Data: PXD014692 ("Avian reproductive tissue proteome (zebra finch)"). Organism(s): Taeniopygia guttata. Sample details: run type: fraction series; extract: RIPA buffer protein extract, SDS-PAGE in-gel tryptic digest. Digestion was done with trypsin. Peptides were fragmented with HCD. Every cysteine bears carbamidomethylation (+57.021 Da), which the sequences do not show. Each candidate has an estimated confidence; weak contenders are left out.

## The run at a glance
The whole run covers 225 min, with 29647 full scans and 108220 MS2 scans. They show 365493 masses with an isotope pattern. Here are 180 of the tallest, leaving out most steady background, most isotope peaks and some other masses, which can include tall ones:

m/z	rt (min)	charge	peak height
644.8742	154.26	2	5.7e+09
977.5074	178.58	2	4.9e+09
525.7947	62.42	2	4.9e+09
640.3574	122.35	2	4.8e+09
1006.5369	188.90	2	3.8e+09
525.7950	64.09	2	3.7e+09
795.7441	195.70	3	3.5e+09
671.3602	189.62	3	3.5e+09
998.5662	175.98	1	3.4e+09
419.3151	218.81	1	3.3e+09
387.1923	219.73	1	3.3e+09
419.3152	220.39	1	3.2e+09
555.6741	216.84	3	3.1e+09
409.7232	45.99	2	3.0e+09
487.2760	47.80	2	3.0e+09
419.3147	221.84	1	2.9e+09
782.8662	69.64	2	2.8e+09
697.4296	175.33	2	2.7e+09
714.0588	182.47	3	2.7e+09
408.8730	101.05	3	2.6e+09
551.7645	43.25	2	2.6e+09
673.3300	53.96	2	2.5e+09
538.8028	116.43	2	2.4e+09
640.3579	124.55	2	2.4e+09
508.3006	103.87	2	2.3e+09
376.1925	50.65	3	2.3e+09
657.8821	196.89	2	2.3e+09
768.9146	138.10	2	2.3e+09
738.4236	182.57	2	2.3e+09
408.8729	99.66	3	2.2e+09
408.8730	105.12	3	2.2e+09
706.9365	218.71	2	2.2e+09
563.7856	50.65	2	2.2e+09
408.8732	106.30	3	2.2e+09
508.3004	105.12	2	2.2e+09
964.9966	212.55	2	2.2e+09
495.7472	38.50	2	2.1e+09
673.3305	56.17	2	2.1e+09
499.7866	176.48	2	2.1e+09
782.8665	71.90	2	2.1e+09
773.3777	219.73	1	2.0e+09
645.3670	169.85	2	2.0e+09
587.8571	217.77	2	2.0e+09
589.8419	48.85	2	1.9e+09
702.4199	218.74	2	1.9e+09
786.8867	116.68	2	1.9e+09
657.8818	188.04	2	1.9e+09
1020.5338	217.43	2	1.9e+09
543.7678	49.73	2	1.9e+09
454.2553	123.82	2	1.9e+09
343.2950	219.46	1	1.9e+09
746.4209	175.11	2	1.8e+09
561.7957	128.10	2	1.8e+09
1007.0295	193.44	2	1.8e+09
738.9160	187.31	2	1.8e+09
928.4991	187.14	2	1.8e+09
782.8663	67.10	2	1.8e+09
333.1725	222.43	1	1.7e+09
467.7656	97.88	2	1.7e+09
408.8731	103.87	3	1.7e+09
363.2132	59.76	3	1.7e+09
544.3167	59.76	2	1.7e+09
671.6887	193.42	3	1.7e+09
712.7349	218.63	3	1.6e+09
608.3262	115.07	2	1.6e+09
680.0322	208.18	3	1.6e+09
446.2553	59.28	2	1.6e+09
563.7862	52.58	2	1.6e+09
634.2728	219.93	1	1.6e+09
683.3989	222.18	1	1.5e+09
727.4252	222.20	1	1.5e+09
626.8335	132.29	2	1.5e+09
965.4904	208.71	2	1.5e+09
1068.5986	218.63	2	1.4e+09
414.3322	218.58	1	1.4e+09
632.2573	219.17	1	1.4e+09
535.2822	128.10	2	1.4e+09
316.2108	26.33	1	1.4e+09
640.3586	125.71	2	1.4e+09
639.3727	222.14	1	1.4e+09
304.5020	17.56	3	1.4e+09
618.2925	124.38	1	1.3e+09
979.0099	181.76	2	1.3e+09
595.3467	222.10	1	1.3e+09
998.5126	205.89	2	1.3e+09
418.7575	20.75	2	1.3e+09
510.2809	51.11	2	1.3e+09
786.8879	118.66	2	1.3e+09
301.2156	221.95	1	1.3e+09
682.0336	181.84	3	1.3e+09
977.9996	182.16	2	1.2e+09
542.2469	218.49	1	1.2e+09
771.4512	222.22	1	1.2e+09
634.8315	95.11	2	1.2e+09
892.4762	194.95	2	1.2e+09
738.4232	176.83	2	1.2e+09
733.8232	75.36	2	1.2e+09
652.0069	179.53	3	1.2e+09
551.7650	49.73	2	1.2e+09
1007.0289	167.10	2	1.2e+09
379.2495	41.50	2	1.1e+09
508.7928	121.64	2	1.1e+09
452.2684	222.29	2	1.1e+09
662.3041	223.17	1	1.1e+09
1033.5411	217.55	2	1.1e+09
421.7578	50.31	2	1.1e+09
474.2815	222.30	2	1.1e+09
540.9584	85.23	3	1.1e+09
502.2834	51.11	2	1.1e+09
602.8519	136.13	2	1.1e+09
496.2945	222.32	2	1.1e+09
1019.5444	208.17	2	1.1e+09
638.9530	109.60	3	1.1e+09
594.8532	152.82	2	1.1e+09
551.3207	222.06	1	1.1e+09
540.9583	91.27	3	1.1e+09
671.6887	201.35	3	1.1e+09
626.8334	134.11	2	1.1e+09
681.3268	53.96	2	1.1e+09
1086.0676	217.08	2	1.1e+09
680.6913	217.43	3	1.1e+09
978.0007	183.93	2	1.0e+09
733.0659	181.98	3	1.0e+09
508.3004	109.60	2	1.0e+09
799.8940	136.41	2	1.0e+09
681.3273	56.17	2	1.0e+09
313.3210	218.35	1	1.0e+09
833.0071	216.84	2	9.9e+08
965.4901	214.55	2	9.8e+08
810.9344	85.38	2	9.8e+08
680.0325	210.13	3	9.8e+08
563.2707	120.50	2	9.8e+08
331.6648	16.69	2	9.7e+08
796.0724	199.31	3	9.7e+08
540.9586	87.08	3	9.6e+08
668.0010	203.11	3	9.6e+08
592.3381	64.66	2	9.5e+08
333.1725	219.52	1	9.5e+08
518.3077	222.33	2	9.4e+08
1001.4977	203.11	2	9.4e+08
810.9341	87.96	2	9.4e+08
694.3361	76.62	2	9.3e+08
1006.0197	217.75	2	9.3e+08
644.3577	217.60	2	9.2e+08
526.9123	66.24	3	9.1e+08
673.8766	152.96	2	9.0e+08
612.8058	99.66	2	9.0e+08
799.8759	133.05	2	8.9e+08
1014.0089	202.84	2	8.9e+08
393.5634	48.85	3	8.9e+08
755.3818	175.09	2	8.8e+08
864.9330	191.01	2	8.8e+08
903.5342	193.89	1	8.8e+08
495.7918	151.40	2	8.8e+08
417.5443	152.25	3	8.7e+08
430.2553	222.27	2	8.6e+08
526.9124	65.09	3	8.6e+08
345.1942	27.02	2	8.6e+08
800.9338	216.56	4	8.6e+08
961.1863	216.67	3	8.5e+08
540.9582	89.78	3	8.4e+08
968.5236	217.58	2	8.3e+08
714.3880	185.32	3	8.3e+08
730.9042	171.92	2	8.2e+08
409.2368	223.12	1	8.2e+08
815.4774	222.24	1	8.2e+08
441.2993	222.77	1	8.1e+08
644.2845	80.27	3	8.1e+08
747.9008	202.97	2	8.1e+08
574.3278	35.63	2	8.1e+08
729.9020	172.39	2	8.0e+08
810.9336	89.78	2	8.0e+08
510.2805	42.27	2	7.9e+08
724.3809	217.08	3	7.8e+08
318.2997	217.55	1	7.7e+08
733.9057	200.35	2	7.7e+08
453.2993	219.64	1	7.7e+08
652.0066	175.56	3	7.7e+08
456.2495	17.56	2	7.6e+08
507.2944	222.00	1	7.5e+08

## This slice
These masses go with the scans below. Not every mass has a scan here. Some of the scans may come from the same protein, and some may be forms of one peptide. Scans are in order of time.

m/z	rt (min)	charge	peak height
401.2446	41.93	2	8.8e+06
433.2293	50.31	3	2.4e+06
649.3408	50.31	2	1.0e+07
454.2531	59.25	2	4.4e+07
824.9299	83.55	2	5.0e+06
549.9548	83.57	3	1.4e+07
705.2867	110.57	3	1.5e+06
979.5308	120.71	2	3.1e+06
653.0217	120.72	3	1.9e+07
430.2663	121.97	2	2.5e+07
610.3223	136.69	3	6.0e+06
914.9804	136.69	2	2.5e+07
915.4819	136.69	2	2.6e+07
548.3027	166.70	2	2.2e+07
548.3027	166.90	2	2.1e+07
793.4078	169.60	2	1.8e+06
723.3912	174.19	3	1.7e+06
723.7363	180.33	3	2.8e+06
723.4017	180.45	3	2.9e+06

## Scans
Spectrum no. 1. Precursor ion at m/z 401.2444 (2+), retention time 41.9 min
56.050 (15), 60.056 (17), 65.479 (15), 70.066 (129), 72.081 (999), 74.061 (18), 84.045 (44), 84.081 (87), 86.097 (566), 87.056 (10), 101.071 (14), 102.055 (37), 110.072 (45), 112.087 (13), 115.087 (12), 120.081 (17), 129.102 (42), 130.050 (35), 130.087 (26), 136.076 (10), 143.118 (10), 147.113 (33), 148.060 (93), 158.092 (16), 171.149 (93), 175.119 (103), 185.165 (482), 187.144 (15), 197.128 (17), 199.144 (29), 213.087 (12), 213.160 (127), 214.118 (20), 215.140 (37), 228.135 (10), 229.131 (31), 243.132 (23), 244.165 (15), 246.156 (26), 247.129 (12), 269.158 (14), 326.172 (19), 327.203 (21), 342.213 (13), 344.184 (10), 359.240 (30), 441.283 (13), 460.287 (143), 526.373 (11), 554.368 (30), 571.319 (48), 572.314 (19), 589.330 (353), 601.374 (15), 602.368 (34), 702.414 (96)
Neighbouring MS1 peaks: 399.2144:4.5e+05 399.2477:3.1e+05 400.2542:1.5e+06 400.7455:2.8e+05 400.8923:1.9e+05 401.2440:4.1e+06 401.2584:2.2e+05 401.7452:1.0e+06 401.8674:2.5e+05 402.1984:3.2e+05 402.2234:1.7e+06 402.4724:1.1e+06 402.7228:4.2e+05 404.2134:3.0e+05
What it could be:
#1 VLETLAR (confident)
From: CDGSH iron-sulfur domain-containing protein 2 (CISD2, H0YZS9)
Peak labels: 72.081 immonium V | 86.097 immonium L/I | 185.165 a2+ | 589.330 y5+ | 460.287 y4+ | 213.160 b2+ | 175.119 y1+ | 702.414 y6+ | 571.319 y5-H2O+ | 84.045 immonium E-H2O | 102.055 immonium E | 215.140 int(TL) | 229.131 y2-NH3+ | 359.240 y3+ | 246.156 y2+ | 243.132 int(LE) | 326.172 int(LET-H2O) | 74.061 immonium T | 197.128 int(TL-H2O) | 158.092 y1-NH3+ | 187.144 int(TL-CO) | 342.213 y3-NH3+ | 112.087 immonium R-NH3 | 344.184 int(LET)

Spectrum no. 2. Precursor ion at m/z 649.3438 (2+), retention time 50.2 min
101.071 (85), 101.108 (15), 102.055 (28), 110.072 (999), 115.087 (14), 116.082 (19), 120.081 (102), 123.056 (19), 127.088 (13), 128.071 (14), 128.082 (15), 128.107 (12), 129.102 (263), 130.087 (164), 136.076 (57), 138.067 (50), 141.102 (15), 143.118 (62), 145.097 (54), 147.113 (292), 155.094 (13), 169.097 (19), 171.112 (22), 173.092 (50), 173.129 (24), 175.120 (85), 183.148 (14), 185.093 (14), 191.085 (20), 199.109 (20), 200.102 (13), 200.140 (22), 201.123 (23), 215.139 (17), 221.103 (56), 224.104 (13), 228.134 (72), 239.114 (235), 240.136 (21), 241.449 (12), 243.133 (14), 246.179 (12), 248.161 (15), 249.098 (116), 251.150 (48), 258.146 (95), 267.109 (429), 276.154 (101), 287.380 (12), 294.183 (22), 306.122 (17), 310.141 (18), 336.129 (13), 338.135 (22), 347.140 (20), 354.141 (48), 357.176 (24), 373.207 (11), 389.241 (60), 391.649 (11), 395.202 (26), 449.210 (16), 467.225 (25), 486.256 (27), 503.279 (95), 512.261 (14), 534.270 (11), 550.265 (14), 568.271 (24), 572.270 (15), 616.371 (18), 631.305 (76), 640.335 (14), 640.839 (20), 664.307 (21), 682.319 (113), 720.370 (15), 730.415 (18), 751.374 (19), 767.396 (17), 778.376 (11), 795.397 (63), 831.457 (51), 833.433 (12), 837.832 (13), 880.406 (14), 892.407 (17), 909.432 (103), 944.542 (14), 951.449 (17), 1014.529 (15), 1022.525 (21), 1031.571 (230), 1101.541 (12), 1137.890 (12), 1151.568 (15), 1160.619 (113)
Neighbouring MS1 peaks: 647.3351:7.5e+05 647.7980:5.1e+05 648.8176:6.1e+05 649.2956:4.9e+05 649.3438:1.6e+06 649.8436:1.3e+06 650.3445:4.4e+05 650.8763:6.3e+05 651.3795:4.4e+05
What it could be:
#1 HESLTNINLEK (confident)
From: Family with sequence similarity 162 member A (FAM162A, A0A674GIH1)
Peak labels: 110.072 immonium H | 267.109 b2+ | 147.113 y1+ | 129.102 y1-H2O+ | 239.114 a2+ | 1031.571 y9+ | 130.087 y1-NH3+ | 249.098 b2-H2O+ | 1160.619 y10+ | 682.319 b6+ | 909.432 b8+ | 276.154 y2+ | 258.146 y2-H2O+ | 503.279 y4+ | 228.134 int(NI) | 795.397 b7+ | 389.241 y3+ | 831.457 y7+ | 354.141 b3+ | 102.055 immonium E | 486.256 y4-NH3+ | 467.225 b4+ | 357.176 int(NLE) | 568.271 b5+ | 173.129 int(SL-CO) | 201.123 int(SL) | 200.140 int(NI-CO) | 1022.525 b9+ | 664.307 b6-H2O+ | 640.839 parent-H2O++ isotope | 616.371 y5+ | 730.415 y6+ | 892.407 b8-NH3+ | 215.139 int(LT) | 449.210 b4-H2O+ | 1151.568 b10+ | 101.108 immonium K | 550.265 b5-H2O+ | 640.335 parent-H2O++ | 944.542 y8+ | 243.133 int(LE) | 336.129 b3-H2O+ | 778.376 b7-NH3+

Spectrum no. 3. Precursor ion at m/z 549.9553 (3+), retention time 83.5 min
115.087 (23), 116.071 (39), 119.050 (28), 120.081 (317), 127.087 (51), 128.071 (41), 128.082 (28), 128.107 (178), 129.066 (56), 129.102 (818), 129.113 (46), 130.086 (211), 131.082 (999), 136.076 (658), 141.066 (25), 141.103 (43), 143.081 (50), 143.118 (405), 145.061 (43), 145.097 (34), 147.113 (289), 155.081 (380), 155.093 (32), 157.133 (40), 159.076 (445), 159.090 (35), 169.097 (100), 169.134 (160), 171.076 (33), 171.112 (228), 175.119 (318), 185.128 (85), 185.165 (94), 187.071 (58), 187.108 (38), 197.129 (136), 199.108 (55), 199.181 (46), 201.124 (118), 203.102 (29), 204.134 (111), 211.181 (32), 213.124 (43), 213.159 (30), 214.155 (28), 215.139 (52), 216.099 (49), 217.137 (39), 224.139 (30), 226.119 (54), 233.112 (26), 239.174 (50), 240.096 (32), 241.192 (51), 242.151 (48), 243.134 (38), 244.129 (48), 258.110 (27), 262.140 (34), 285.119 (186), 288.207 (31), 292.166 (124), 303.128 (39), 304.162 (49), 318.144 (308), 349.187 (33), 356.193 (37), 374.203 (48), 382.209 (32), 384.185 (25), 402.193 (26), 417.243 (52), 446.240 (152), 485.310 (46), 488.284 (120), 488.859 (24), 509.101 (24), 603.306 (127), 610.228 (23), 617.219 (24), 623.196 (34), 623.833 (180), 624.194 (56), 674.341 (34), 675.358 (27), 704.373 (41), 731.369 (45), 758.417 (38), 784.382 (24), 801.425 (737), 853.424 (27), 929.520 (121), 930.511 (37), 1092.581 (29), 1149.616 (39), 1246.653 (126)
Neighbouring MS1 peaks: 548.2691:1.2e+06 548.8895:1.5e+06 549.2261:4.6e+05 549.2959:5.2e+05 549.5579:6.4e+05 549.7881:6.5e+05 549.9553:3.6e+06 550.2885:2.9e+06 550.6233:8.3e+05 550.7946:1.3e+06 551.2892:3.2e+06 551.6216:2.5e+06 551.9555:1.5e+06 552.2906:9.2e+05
What it could be:
#1 SASGVPGYKPTLWER (confident)
From: Family with sequence similarity 162 member A (FAM162A, A0A674GIH1)
Peak labels: 131.082 a2+ | 801.425 y6+ | 136.076 immonium Y | 159.076 b2+ | 175.119 y1+ | 318.144 int(PGY) | 285.119 b4-H2O+ | 623.833 y10++ | 446.240 int(PGYK) | 1246.653 y10+ | 929.520 y7+ | 226.119 int(SGV-H2O) | 304.162 y2+ | 216.099 int(ASG) | 244.129 int(SGV) | 129.113 immonium R | 704.373 y5+ | 303.128 b4+ | 159.090 immonium W | 349.187 int(GYK) | 1092.581 y8+ | 141.066 b2-H2O+ | 384.185 b5-H2O+

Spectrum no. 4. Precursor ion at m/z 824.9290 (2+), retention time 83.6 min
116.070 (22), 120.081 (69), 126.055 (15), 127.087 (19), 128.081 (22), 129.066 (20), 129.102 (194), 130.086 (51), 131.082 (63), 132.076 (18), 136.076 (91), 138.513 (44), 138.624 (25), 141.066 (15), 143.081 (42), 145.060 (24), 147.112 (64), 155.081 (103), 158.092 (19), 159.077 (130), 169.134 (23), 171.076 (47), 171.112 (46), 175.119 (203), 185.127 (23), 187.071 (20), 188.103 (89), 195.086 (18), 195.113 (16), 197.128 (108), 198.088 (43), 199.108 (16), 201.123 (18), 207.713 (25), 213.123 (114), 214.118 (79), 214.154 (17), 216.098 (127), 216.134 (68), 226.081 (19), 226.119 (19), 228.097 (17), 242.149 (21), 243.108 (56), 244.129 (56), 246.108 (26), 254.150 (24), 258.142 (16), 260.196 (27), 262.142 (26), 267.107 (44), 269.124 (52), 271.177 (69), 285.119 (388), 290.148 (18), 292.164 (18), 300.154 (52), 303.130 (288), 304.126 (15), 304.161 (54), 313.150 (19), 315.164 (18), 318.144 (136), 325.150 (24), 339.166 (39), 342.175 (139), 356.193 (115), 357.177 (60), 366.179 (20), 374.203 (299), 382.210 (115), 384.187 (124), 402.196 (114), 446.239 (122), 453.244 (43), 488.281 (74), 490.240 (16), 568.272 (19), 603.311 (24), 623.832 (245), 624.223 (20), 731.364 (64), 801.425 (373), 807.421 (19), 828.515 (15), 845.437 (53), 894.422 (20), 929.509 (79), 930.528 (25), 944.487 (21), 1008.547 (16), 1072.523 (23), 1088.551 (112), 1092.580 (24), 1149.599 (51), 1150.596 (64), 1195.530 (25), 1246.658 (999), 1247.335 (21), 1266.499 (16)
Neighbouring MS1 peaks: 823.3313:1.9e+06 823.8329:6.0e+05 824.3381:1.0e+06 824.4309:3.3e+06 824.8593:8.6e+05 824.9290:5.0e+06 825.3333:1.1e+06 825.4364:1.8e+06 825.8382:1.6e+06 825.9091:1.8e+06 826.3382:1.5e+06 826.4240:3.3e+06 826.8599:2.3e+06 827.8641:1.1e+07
What it could be:
#1 SASGVPGYKPTLWER picked at isotope +1 (confident)
From: Family with sequence similarity 162 member A (FAM162A, A0A674GIH1)
Peak labels: 1246.658 y10+ | 285.119 b4-H2O+ | 801.425 y6+ | 374.203 a5+ | 303.130 b4+ | 623.832 y10++ | 175.119 y1+ | 318.144 int(PGY) | 159.077 b2+ | 216.098 int(ASG) | 384.187 b5-H2O+ | 446.239 int(PGYK) | 402.196 b5+ | 197.128 int(VP) | 155.081 int(PG) | 136.076 immonium Y | 929.509 y7+ | 1150.596 y9+ isotope | 131.082 a2+ | 244.129 int(SGV) | 304.161 y2+ | 1149.599 y9+ | 171.112 int(PT-CO) | 198.088 int(ASG-H2O) | 246.108 b3+ | 145.060 int(SG) | 254.150 int(GVP) | 1092.580 y8+ | 169.134 int(VP-CO) | 944.487 b10+ | 127.087 int(PG-CO) | 226.119 int(SGV-H2O) | 158.092 y1-NH3+ | 315.164 int(ASGV) | 292.164 int(YK) | 228.097 b3-H2O+ | 199.108 int(PT) | 490.240 y3+ | 141.066 b2-H2O+

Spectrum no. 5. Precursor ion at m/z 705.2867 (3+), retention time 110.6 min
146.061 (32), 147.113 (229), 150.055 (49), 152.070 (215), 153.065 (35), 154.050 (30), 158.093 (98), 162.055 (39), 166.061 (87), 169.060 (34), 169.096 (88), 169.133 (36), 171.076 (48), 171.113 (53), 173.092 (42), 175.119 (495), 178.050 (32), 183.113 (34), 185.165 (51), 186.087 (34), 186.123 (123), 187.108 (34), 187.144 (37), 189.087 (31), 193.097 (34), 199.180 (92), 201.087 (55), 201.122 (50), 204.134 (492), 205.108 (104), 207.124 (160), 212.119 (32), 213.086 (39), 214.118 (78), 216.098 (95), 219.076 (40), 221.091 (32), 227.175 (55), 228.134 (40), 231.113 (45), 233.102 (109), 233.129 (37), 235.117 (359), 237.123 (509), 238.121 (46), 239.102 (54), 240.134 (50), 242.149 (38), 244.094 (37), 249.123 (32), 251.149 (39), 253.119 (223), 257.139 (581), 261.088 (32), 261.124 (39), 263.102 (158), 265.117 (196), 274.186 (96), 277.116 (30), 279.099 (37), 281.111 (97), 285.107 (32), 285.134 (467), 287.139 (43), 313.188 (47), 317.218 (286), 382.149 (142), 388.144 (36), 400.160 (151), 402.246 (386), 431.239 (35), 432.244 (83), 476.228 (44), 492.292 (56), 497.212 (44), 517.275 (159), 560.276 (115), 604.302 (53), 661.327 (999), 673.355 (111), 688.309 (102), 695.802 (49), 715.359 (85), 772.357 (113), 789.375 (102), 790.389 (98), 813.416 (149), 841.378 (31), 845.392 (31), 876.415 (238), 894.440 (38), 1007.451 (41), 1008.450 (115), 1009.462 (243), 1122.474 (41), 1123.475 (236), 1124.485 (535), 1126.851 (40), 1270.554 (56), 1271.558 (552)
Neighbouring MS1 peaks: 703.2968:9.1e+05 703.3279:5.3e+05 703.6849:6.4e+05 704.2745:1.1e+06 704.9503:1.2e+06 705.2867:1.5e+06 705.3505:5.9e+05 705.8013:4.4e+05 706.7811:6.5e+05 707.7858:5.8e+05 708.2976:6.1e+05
What it could be: unidentified

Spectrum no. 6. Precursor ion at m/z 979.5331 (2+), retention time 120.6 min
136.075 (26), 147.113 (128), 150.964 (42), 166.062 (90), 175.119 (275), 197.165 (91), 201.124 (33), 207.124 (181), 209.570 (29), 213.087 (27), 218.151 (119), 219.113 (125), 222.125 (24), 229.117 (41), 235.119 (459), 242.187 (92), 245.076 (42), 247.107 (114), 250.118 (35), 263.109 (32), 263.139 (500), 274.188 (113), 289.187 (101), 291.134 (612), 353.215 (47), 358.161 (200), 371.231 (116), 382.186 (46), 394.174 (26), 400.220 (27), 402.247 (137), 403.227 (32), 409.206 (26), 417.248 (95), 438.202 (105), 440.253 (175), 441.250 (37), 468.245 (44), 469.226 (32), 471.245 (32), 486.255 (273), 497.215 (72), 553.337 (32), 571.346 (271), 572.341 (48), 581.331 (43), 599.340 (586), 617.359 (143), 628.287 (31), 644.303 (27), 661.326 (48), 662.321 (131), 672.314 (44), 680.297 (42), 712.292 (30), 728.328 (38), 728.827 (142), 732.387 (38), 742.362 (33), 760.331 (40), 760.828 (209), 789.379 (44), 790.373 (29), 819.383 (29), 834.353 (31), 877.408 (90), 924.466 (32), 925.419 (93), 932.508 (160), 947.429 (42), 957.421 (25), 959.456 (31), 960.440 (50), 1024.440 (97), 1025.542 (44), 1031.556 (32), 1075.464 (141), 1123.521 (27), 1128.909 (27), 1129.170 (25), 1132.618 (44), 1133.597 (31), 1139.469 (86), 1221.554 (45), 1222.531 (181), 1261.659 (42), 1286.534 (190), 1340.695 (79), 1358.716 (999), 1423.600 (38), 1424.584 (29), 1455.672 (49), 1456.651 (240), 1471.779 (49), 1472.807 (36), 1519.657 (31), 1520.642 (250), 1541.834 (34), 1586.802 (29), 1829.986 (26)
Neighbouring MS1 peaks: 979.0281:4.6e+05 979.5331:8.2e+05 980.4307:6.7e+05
What it could be:
#1 KLEDIPETVSLDTVQAAK picked at isotope +1 (confident)
From: Family with sequence similarity 162 member A (FAM162A, A0A674GIH1)
Peak labels: 1358.716 y13+ | 599.340 b5+ | 486.255 b4+ | 571.346 a5+ | 358.161 int(LED) | 932.508 y9+ | 617.359 y6+ | 147.113 y1+ | 218.151 y2+ | 371.231 b3+ | 289.187 y3+ | 417.248 y4+ | 242.187 b2+ | 1340.695 b12+ | 1471.779 y14+ | 353.215 b3-H2O+ | 468.245 b4-H2O+ | 1132.618 y11+ | 1025.542 b9+ | 581.331 b5-H2O+ | 1261.659 y12+ | 732.387 y7+ | 201.124 y2-NH3+ | 471.245 int(LEDI) | 1031.556 y10+ | 469.226 b4-NH3+ | 1586.802 y15+ | 400.220 y4-NH3+

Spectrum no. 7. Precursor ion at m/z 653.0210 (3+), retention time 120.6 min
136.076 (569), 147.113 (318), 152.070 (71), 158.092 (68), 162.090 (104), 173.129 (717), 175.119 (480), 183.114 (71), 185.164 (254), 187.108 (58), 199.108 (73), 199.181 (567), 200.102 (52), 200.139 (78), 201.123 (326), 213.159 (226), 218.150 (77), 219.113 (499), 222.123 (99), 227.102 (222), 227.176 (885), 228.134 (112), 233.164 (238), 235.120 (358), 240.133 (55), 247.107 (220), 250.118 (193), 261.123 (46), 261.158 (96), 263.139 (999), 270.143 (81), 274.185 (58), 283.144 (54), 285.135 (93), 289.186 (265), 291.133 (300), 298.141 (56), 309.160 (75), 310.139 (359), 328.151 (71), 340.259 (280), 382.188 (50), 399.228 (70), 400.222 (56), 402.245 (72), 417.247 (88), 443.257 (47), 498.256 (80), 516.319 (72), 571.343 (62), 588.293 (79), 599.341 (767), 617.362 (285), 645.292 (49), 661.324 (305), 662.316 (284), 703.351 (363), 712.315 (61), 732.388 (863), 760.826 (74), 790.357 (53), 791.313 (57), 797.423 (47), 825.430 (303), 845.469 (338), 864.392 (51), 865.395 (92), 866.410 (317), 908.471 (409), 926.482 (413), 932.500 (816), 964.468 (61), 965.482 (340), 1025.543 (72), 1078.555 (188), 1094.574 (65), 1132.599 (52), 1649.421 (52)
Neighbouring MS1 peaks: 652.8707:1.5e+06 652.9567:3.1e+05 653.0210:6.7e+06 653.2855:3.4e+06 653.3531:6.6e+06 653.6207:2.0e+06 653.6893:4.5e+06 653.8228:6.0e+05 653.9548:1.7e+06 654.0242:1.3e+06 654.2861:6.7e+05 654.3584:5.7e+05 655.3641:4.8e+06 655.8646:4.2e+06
What it could be:
#1 KLEDIPETVSLDTVQAAK (confident)
From: Family with sequence similarity 162 member A (FAM162A, A0A674GIH1)
Peak labels: 732.388 y7+ | 932.500 y9+ | 599.341 b5+ | 926.482 b8+ | 908.471 b8-H2O+ | 310.139 int(PET-H2O) | 235.120 b4-NH3++ | 845.469 y8+ | 201.123 y2-NH3+ | 147.113 y1+ | 825.430 b7+ | 617.362 y6+ | 289.186 y3+ | 417.247 y4+ | 200.139 y2-H2O+ | 218.150 y2+ | 1025.543 b9+ | 516.319 y5+ | 328.151 int(PET) | 1094.574 b10-H2O+ | 571.343 a5+ | 400.222 y4-NH3+ | 1132.599 y11+

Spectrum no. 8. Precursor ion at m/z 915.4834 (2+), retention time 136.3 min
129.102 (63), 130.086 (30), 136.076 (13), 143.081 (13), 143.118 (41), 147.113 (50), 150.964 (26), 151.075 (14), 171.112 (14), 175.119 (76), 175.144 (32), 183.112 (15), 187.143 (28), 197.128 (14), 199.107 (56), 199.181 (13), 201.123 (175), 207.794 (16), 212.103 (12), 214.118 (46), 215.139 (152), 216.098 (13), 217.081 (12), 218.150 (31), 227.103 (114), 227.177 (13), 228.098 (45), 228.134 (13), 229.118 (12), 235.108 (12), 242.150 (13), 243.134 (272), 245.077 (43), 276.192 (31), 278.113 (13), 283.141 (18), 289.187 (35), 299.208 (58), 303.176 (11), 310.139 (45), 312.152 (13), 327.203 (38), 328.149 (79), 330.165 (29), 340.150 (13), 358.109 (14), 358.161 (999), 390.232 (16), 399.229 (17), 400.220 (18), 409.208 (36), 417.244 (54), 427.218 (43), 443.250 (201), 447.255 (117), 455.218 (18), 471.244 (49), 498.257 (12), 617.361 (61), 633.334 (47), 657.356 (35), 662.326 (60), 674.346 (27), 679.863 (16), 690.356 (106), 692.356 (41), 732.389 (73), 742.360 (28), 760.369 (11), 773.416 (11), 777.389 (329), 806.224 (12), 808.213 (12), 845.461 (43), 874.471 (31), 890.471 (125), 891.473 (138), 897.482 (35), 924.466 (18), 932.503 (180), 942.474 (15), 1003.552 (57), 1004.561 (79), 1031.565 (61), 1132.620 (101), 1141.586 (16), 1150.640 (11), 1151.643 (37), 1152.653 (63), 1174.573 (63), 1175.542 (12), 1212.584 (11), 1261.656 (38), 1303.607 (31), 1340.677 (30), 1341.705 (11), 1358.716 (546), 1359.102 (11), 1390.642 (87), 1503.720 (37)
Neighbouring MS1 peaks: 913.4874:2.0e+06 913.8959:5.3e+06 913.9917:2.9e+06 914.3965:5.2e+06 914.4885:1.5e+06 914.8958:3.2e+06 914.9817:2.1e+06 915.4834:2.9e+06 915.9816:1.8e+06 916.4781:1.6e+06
What it could be:
#1 LEDIPETVSLDTVQAAK picked at isotope +1 (confident)
From: Family with sequence similarity 162 member A (FAM162A, A0A674GIH1)
Peak labels: 358.161 b3+ | 1358.716 y13+ | 243.134 b2+ | 443.250 a4+ | 932.503 y9+ | 201.123 y2-NH3+ | 215.139 a2+ | 227.103 int(PE) | 1132.620 y11+ | 328.149 int(PET) | 732.389 y7+ | 129.102 y1-H2O+ | 617.361 y6+ | 1031.565 y10+ | 199.107 int(PE-CO) | 417.244 y4+ | 147.113 y1+ | 471.244 b4+ | 310.139 int(PET-H2O) | 245.077 int(ED) | 427.218 int(PETV) | 1261.656 y12+ | 289.187 y3+ | 218.150 y2+ | 130.086 y1-NH3+ | 330.165 a3+ | 400.220 y4-NH3+ | 679.863 y13++ | 143.081 int(AA) | 340.150 b3-H2O+ | 228.134 int(VQ) | 229.118 int(DI) | 217.081 int(DT)

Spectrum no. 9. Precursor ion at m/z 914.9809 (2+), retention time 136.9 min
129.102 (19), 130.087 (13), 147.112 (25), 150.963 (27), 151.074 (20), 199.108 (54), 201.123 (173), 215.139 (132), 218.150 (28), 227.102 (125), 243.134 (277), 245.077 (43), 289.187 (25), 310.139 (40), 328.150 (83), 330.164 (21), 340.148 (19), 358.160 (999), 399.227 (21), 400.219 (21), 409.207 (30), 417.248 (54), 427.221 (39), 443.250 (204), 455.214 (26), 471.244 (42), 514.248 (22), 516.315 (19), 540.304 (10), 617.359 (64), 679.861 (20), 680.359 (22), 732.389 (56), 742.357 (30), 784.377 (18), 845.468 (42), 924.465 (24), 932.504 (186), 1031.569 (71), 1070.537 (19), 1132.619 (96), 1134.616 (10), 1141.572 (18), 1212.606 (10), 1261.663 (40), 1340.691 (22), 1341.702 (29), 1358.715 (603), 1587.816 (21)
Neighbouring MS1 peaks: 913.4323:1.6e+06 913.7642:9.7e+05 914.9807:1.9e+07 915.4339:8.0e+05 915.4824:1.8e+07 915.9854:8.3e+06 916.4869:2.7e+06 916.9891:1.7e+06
Against scan 7, this peptide measures about 128.09 Da lighter. The peaks in common include that scan's y3+, y4+, y5+, y6+, y7+, y8+, y9+ and y11+. Moved by the same mass: scan 7's b5+ to 471.244 (b4+ here).
What it could be:
#1 LEDIPETVSLDTVQAAK (confident)
From: Family with sequence similarity 162 member A (FAM162A, A0A674GIH1)
Peak labels: 358.160 b3+ | 1358.715 y13+ | 243.134 b2+ | 443.250 a4+ | 932.504 y9+ | 201.123 y2-NH3+ | 215.139 a2+ | 227.102 int(PE) | 1132.619 y11+ | 328.150 int(PET) | 1031.569 y10+ | 617.359 y6+ | 732.389 y7+ | 417.248 y4+ | 199.108 int(PE-CO) | 245.077 int(ED) | 471.244 b4+ | 845.468 y8+ | 310.139 int(PET-H2O) | 1261.663 y12+ | 427.221 int(PETV) | 218.150 y2+ | 455.214 int(EDIP) | 289.187 y3+ | 147.112 y1+ | 514.248 int(PETVS) | 680.359 y13++ isotope | 400.219 y4-NH3+ | 330.164 a3+ | 679.861 y13++ | 340.148 b3-H2O+ | 516.315 y5+ | 129.102 y1-H2O+ | 130.087 y1-NH3+ | 1212.606 b11+

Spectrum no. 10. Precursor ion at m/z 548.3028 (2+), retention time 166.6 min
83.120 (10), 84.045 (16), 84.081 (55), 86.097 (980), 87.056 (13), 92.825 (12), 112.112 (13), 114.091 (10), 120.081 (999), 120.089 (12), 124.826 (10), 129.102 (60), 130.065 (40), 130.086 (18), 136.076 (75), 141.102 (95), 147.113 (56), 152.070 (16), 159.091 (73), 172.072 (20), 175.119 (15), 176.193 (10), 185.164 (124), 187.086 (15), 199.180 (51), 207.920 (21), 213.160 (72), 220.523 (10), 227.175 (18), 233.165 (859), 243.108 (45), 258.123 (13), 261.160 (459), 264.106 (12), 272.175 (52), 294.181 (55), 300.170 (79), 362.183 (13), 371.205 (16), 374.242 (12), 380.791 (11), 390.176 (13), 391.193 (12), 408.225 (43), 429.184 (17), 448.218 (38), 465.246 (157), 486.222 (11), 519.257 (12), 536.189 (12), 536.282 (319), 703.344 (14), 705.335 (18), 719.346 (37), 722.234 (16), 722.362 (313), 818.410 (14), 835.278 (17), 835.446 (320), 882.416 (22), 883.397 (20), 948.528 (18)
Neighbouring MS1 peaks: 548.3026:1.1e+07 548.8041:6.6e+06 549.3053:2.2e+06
What it could be:
#1 FLLWAGNFK (confident)
From: Family with sequence similarity 162 member A (FAM162A, A0A674GIH1)
Peak labels: 120.081 immonium F | 86.097 immonium L/I | 233.165 a2+ | 261.160 b2+ | 835.446 y7+ | 536.282 y5+ | 722.362 y6+ | 465.246 y4+ | 300.170 int(LW) | 159.091 immonium W | 129.102 y1-H2O+ | 147.113 y1+ | 294.181 y2+ | 84.081 immonium K-NH3 | 272.175 int(LW-CO) | 199.180 int(LL-CO) | 243.108 int(AGN) | 408.225 y3+ | 448.218 y4-NH3+ | 172.072 int(GN) | 130.086 y1-NH3+ | 948.528 y8+ | 705.335 y6-NH3+ | 227.175 int(LL) | 371.205 int(LWA) | 258.123 int(WA) | 390.176 int(AGNF) | 87.056 immonium N | 374.242 b3+ | 391.193 y3-NH3+ | 519.257 y5-NH3+

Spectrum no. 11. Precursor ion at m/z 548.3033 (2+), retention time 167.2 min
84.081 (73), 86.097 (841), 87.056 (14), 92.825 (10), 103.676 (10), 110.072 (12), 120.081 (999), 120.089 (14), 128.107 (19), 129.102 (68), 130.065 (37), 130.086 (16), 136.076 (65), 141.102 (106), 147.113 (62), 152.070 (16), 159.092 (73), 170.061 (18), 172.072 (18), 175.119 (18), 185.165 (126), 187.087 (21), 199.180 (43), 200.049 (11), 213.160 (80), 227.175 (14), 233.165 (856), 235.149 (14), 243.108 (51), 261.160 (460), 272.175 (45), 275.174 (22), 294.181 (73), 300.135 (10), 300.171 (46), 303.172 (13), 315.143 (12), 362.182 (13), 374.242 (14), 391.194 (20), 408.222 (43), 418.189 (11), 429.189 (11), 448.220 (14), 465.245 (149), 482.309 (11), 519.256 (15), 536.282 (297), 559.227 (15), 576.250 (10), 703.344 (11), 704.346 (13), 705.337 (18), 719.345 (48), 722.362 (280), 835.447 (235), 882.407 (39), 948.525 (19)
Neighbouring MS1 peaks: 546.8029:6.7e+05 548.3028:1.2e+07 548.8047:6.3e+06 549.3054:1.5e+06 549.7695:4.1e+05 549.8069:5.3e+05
Same precursor as scan 10. The peaks in common include that scan's y1+, y2+, y3+, y4+, y5+, y6+, y7+ and y8+.
What it could be:
#1 FLLWAGNFK (confident)
From: Family with sequence similarity 162 member A (FAM162A, A0A674GIH1)
Peak labels: 120.081 immonium F | 233.165 a2+ | 86.097 immonium L/I | 261.160 b2+ | 536.282 y5+ | 722.362 y6+ | 835.447 y7+ | 465.245 y4+ | 159.092 immonium W | 294.181 y2+ | 84.081 immonium K-NH3 | 129.102 y1-H2O+ | 147.113 y1+ | 243.108 int(AGN) | 300.171 int(LW) | 272.175 int(LW-CO) | 199.180 int(LL-CO) | 408.222 y3+ | 391.194 y3-NH3+ | 948.525 y8+ | 705.337 y6-NH3+ | 172.072 int(GN) | 130.086 y1-NH3+ | 519.256 y5-NH3+ | 227.175 int(LL) | 448.220 y4-NH3+ | 87.056 immonium N | 374.242 b3+ | 315.143 int(WAG) | 429.189 int(WAGN)

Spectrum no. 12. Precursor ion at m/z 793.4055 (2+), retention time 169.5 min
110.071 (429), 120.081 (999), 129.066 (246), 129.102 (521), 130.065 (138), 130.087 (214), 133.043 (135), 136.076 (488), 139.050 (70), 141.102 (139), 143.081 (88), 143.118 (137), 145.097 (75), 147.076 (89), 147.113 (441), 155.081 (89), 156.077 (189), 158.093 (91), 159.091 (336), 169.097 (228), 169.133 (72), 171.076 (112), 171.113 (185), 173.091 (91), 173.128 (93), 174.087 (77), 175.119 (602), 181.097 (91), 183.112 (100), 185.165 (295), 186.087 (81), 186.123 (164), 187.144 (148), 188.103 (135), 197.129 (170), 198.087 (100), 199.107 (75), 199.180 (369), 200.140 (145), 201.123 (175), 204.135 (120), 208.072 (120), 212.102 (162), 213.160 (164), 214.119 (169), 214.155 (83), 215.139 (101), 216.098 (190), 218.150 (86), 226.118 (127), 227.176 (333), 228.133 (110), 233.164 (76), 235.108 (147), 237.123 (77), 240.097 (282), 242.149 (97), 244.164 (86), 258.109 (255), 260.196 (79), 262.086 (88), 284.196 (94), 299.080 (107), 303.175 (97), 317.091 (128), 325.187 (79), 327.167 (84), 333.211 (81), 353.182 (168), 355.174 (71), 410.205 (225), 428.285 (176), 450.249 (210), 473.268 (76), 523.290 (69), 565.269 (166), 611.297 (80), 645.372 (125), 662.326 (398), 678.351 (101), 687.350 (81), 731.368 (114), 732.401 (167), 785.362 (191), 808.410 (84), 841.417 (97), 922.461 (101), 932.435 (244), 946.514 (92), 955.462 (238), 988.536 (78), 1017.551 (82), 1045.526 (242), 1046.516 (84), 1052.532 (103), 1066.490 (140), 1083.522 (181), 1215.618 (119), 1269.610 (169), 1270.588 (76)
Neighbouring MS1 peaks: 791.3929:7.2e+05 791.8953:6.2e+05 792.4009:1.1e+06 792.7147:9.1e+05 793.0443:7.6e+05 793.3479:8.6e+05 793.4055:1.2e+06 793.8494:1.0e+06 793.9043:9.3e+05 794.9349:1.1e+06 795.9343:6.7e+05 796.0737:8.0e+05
What it could be:
#1 EQLGLLFSSYDSVK (confident)
From: Prenylcysteine oxidase 1 (PCYOX1, A0A674GGH1)
Peak labels: 120.081 immonium F | 129.102 y1-H2O+ | 136.076 immonium Y | 147.113 y1+ | 240.097 b2-H2O+ | 258.109 b2+ | 932.435 y8+ | 1045.526 y9+ | 410.205 b4-H2O+ | 130.087 y1-NH3+ | 785.362 y7+ | 353.182 b3-H2O+ | 1215.618 y11+ | 284.196 int(LGL) | 333.211 y3+ | 611.297 y5+ | 523.290 b5-H2O+

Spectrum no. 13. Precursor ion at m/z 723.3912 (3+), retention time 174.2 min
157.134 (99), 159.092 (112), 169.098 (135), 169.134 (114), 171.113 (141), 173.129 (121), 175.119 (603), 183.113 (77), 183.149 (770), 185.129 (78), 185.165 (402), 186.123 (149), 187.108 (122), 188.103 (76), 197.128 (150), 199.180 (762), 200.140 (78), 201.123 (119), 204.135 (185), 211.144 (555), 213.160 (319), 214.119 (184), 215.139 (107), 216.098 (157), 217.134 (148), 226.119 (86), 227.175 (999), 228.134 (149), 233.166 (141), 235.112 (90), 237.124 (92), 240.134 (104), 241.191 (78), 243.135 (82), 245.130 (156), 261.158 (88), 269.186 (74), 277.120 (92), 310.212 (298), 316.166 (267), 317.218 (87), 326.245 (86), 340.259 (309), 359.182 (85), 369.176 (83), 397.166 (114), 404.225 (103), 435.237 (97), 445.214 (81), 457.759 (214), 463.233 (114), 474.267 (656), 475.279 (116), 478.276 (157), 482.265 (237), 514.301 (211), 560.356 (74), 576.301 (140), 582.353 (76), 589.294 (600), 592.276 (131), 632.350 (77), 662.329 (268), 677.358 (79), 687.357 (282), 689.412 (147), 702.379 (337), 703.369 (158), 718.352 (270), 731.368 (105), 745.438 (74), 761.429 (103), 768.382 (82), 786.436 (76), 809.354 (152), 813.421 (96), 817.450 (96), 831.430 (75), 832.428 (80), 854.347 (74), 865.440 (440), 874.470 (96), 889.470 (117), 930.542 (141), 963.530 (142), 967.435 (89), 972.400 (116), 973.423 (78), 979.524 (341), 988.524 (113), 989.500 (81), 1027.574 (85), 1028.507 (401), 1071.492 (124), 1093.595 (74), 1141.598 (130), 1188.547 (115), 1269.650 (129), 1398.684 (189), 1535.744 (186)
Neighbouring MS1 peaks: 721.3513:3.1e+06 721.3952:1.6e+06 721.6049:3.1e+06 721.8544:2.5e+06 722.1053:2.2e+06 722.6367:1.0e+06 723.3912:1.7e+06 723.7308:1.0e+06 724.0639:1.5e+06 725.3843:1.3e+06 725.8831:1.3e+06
What it could be:
#1 LPPIVLHEQLYYLN[+0.9840]GLER (confident)
From: Prenylcysteine oxidase 1 (PCYOX1, A0A674GGH1)
Peak labels: 183.149 a2+ | 474.267 y4+ | 175.119 y1+ | 589.294 y5+ | 211.144 b2+ | 865.440 y7+ | 1028.507 y8+ | 979.524 y16++ | 702.379 y6+ | 310.212 int(PIV) | 514.301 b9++ | 1398.684 y11+ | 1535.744 y12+ | 1141.598 y9+ | 1269.650 y10+ | 988.524 b17-H2O++ | 326.245 int(IVL) | 768.382 y12++ | 560.356 int(PIVLH)

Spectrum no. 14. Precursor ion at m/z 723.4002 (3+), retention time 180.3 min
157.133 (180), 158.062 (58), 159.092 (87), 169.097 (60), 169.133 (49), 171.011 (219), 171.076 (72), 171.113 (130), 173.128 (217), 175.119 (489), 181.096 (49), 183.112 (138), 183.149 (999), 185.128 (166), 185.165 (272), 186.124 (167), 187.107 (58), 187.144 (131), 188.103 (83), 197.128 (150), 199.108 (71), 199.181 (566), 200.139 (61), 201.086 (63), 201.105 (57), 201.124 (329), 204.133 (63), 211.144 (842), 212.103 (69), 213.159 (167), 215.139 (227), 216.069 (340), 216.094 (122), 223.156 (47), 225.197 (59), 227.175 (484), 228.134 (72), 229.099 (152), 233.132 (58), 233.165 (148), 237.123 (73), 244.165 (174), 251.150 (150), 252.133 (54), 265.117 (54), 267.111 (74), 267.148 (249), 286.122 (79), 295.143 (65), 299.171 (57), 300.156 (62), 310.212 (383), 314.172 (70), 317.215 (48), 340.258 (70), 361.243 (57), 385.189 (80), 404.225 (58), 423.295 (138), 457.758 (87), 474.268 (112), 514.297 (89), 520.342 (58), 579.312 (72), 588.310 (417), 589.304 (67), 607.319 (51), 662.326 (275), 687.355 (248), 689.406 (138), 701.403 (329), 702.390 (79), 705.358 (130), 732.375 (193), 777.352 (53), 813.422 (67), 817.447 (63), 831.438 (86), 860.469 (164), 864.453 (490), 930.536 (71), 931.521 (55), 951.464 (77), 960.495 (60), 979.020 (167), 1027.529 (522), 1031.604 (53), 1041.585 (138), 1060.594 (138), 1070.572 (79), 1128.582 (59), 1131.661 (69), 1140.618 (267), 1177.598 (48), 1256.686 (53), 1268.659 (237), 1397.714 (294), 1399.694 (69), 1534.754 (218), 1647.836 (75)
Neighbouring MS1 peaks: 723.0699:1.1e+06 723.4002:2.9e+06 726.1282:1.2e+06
What it could be:
#1 LPPIVLHEQLYYLNGLER picked at isotope +1 (confident)
From: Prenylcysteine oxidase 1 (PCYOX1, A0A674GGH1)
Peak labels: 183.149 a2+ | 211.144 b2+ | 1027.529 y8+ | 864.453 y7+ | 175.119 y1+ | 588.310 y5+ | 310.212 int(PIV) | 701.403 y6+ | 1397.714 y11+ | 1140.618 y9+ | 1268.659 y10+ | 1534.754 y12+ | 979.020 y16++ | 423.295 int(PIVL) | 474.268 y4+ | 514.297 b9++ | 1647.836 y13+ | 300.156 int(GLE) | 520.342 b5+

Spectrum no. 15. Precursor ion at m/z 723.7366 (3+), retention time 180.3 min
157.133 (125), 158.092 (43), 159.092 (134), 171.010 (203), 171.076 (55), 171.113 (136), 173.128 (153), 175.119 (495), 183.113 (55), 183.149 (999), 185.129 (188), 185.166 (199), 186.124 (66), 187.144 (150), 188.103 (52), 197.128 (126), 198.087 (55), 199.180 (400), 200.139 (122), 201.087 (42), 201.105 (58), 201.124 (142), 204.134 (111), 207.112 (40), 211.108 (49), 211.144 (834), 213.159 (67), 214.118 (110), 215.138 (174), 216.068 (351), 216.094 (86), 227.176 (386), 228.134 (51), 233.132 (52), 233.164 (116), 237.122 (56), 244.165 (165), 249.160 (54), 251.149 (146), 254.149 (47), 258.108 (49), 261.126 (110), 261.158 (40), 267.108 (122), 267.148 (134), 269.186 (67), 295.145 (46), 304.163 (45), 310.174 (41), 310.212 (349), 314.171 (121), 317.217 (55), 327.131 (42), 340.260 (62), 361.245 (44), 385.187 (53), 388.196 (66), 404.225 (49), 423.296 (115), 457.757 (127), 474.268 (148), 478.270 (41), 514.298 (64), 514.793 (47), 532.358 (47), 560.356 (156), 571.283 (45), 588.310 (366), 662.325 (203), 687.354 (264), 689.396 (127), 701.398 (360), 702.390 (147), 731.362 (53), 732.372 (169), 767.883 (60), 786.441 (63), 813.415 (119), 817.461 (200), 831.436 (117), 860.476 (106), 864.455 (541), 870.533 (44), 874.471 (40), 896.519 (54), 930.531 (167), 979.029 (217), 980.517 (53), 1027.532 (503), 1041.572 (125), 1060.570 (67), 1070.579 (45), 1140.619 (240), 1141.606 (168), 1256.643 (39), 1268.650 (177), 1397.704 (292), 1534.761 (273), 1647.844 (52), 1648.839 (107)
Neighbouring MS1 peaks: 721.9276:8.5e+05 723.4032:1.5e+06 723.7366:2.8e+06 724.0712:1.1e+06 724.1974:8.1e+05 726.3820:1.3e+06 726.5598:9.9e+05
What it could be:
#1 LPPIVLHEQLYYLNGLER picked at isotope +2 (confident)
From: Prenylcysteine oxidase 1 (PCYOX1, A0A674GGH1)
Peak labels: 183.149 a2+ | 211.144 b2+ | 864.455 y7+ | 1027.532 y8+ | 175.119 y1+ | 588.310 y5+ | 701.398 y6+ | 310.212 int(PIV) | 1397.704 y11+ | 1534.761 y12+ | 1140.619 y9+ | 979.029 y16++ | 1268.650 y10+ | 560.356 int(PIVLH) | 474.268 y4+ | 689.396 int(PIVLHE) | 423.296 int(PIVL) | 1648.839 y13+ isotope | 514.298 b9++ | 767.883 y12++ | 1647.844 y13+ | 304.163 y2+ | 571.283 y5-NH3+ | 158.092 y1-NH3+

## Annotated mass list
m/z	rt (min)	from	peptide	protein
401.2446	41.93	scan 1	VLETLAR	CISD2
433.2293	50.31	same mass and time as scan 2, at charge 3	HESLTNINLEK	FAM162A
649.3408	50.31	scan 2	HESLTNINLEK	FAM162A
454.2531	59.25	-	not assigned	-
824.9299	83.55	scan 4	SASGVPGYKPTLWER picked at isotope +1	FAM162A
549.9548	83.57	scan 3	SASGVPGYKPTLWER	FAM162A
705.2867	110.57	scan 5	not assigned	-
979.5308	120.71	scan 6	KLEDIPETVSLDTVQAAK picked at isotope +1	FAM162A
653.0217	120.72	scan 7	KLEDIPETVSLDTVQAAK	FAM162A
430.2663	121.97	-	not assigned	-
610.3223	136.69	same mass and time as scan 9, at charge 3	LEDIPETVSLDTVQAAK	FAM162A
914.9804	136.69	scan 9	LEDIPETVSLDTVQAAK	FAM162A
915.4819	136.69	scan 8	LEDIPETVSLDTVQAAK picked at isotope +1	FAM162A
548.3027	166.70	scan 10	FLLWAGNFK	FAM162A
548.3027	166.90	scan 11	FLLWAGNFK	FAM162A
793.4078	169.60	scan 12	EQLGLLFSSYDSVK	PCYOX1
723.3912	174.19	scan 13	LPPIVLHEQLYYLN[+0.9840]GLER	PCYOX1
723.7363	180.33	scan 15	LPPIVLHEQLYYLNGLER picked at isotope +2	PCYOX1
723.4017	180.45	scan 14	LPPIVLHEQLYYLNGLER picked at isotope +1	PCYOX1

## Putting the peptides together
- Scans 2, 3, 4, 6, 7, 8, 9, 10 and 11: 5 peptides of Family with sequence similarity 162 member A (FAM162A, A0A674GIH1). These scans cover residues 75-89, 91-117 and 150-160 of its 173 residues.
- Scans 12, 13, 14 and 15: 2 peptides of Prenylcysteine oxidase 1 (PCYOX1, A0A674GGH1). These scans cover residues 431-444 and 460-477 of its 520 residues.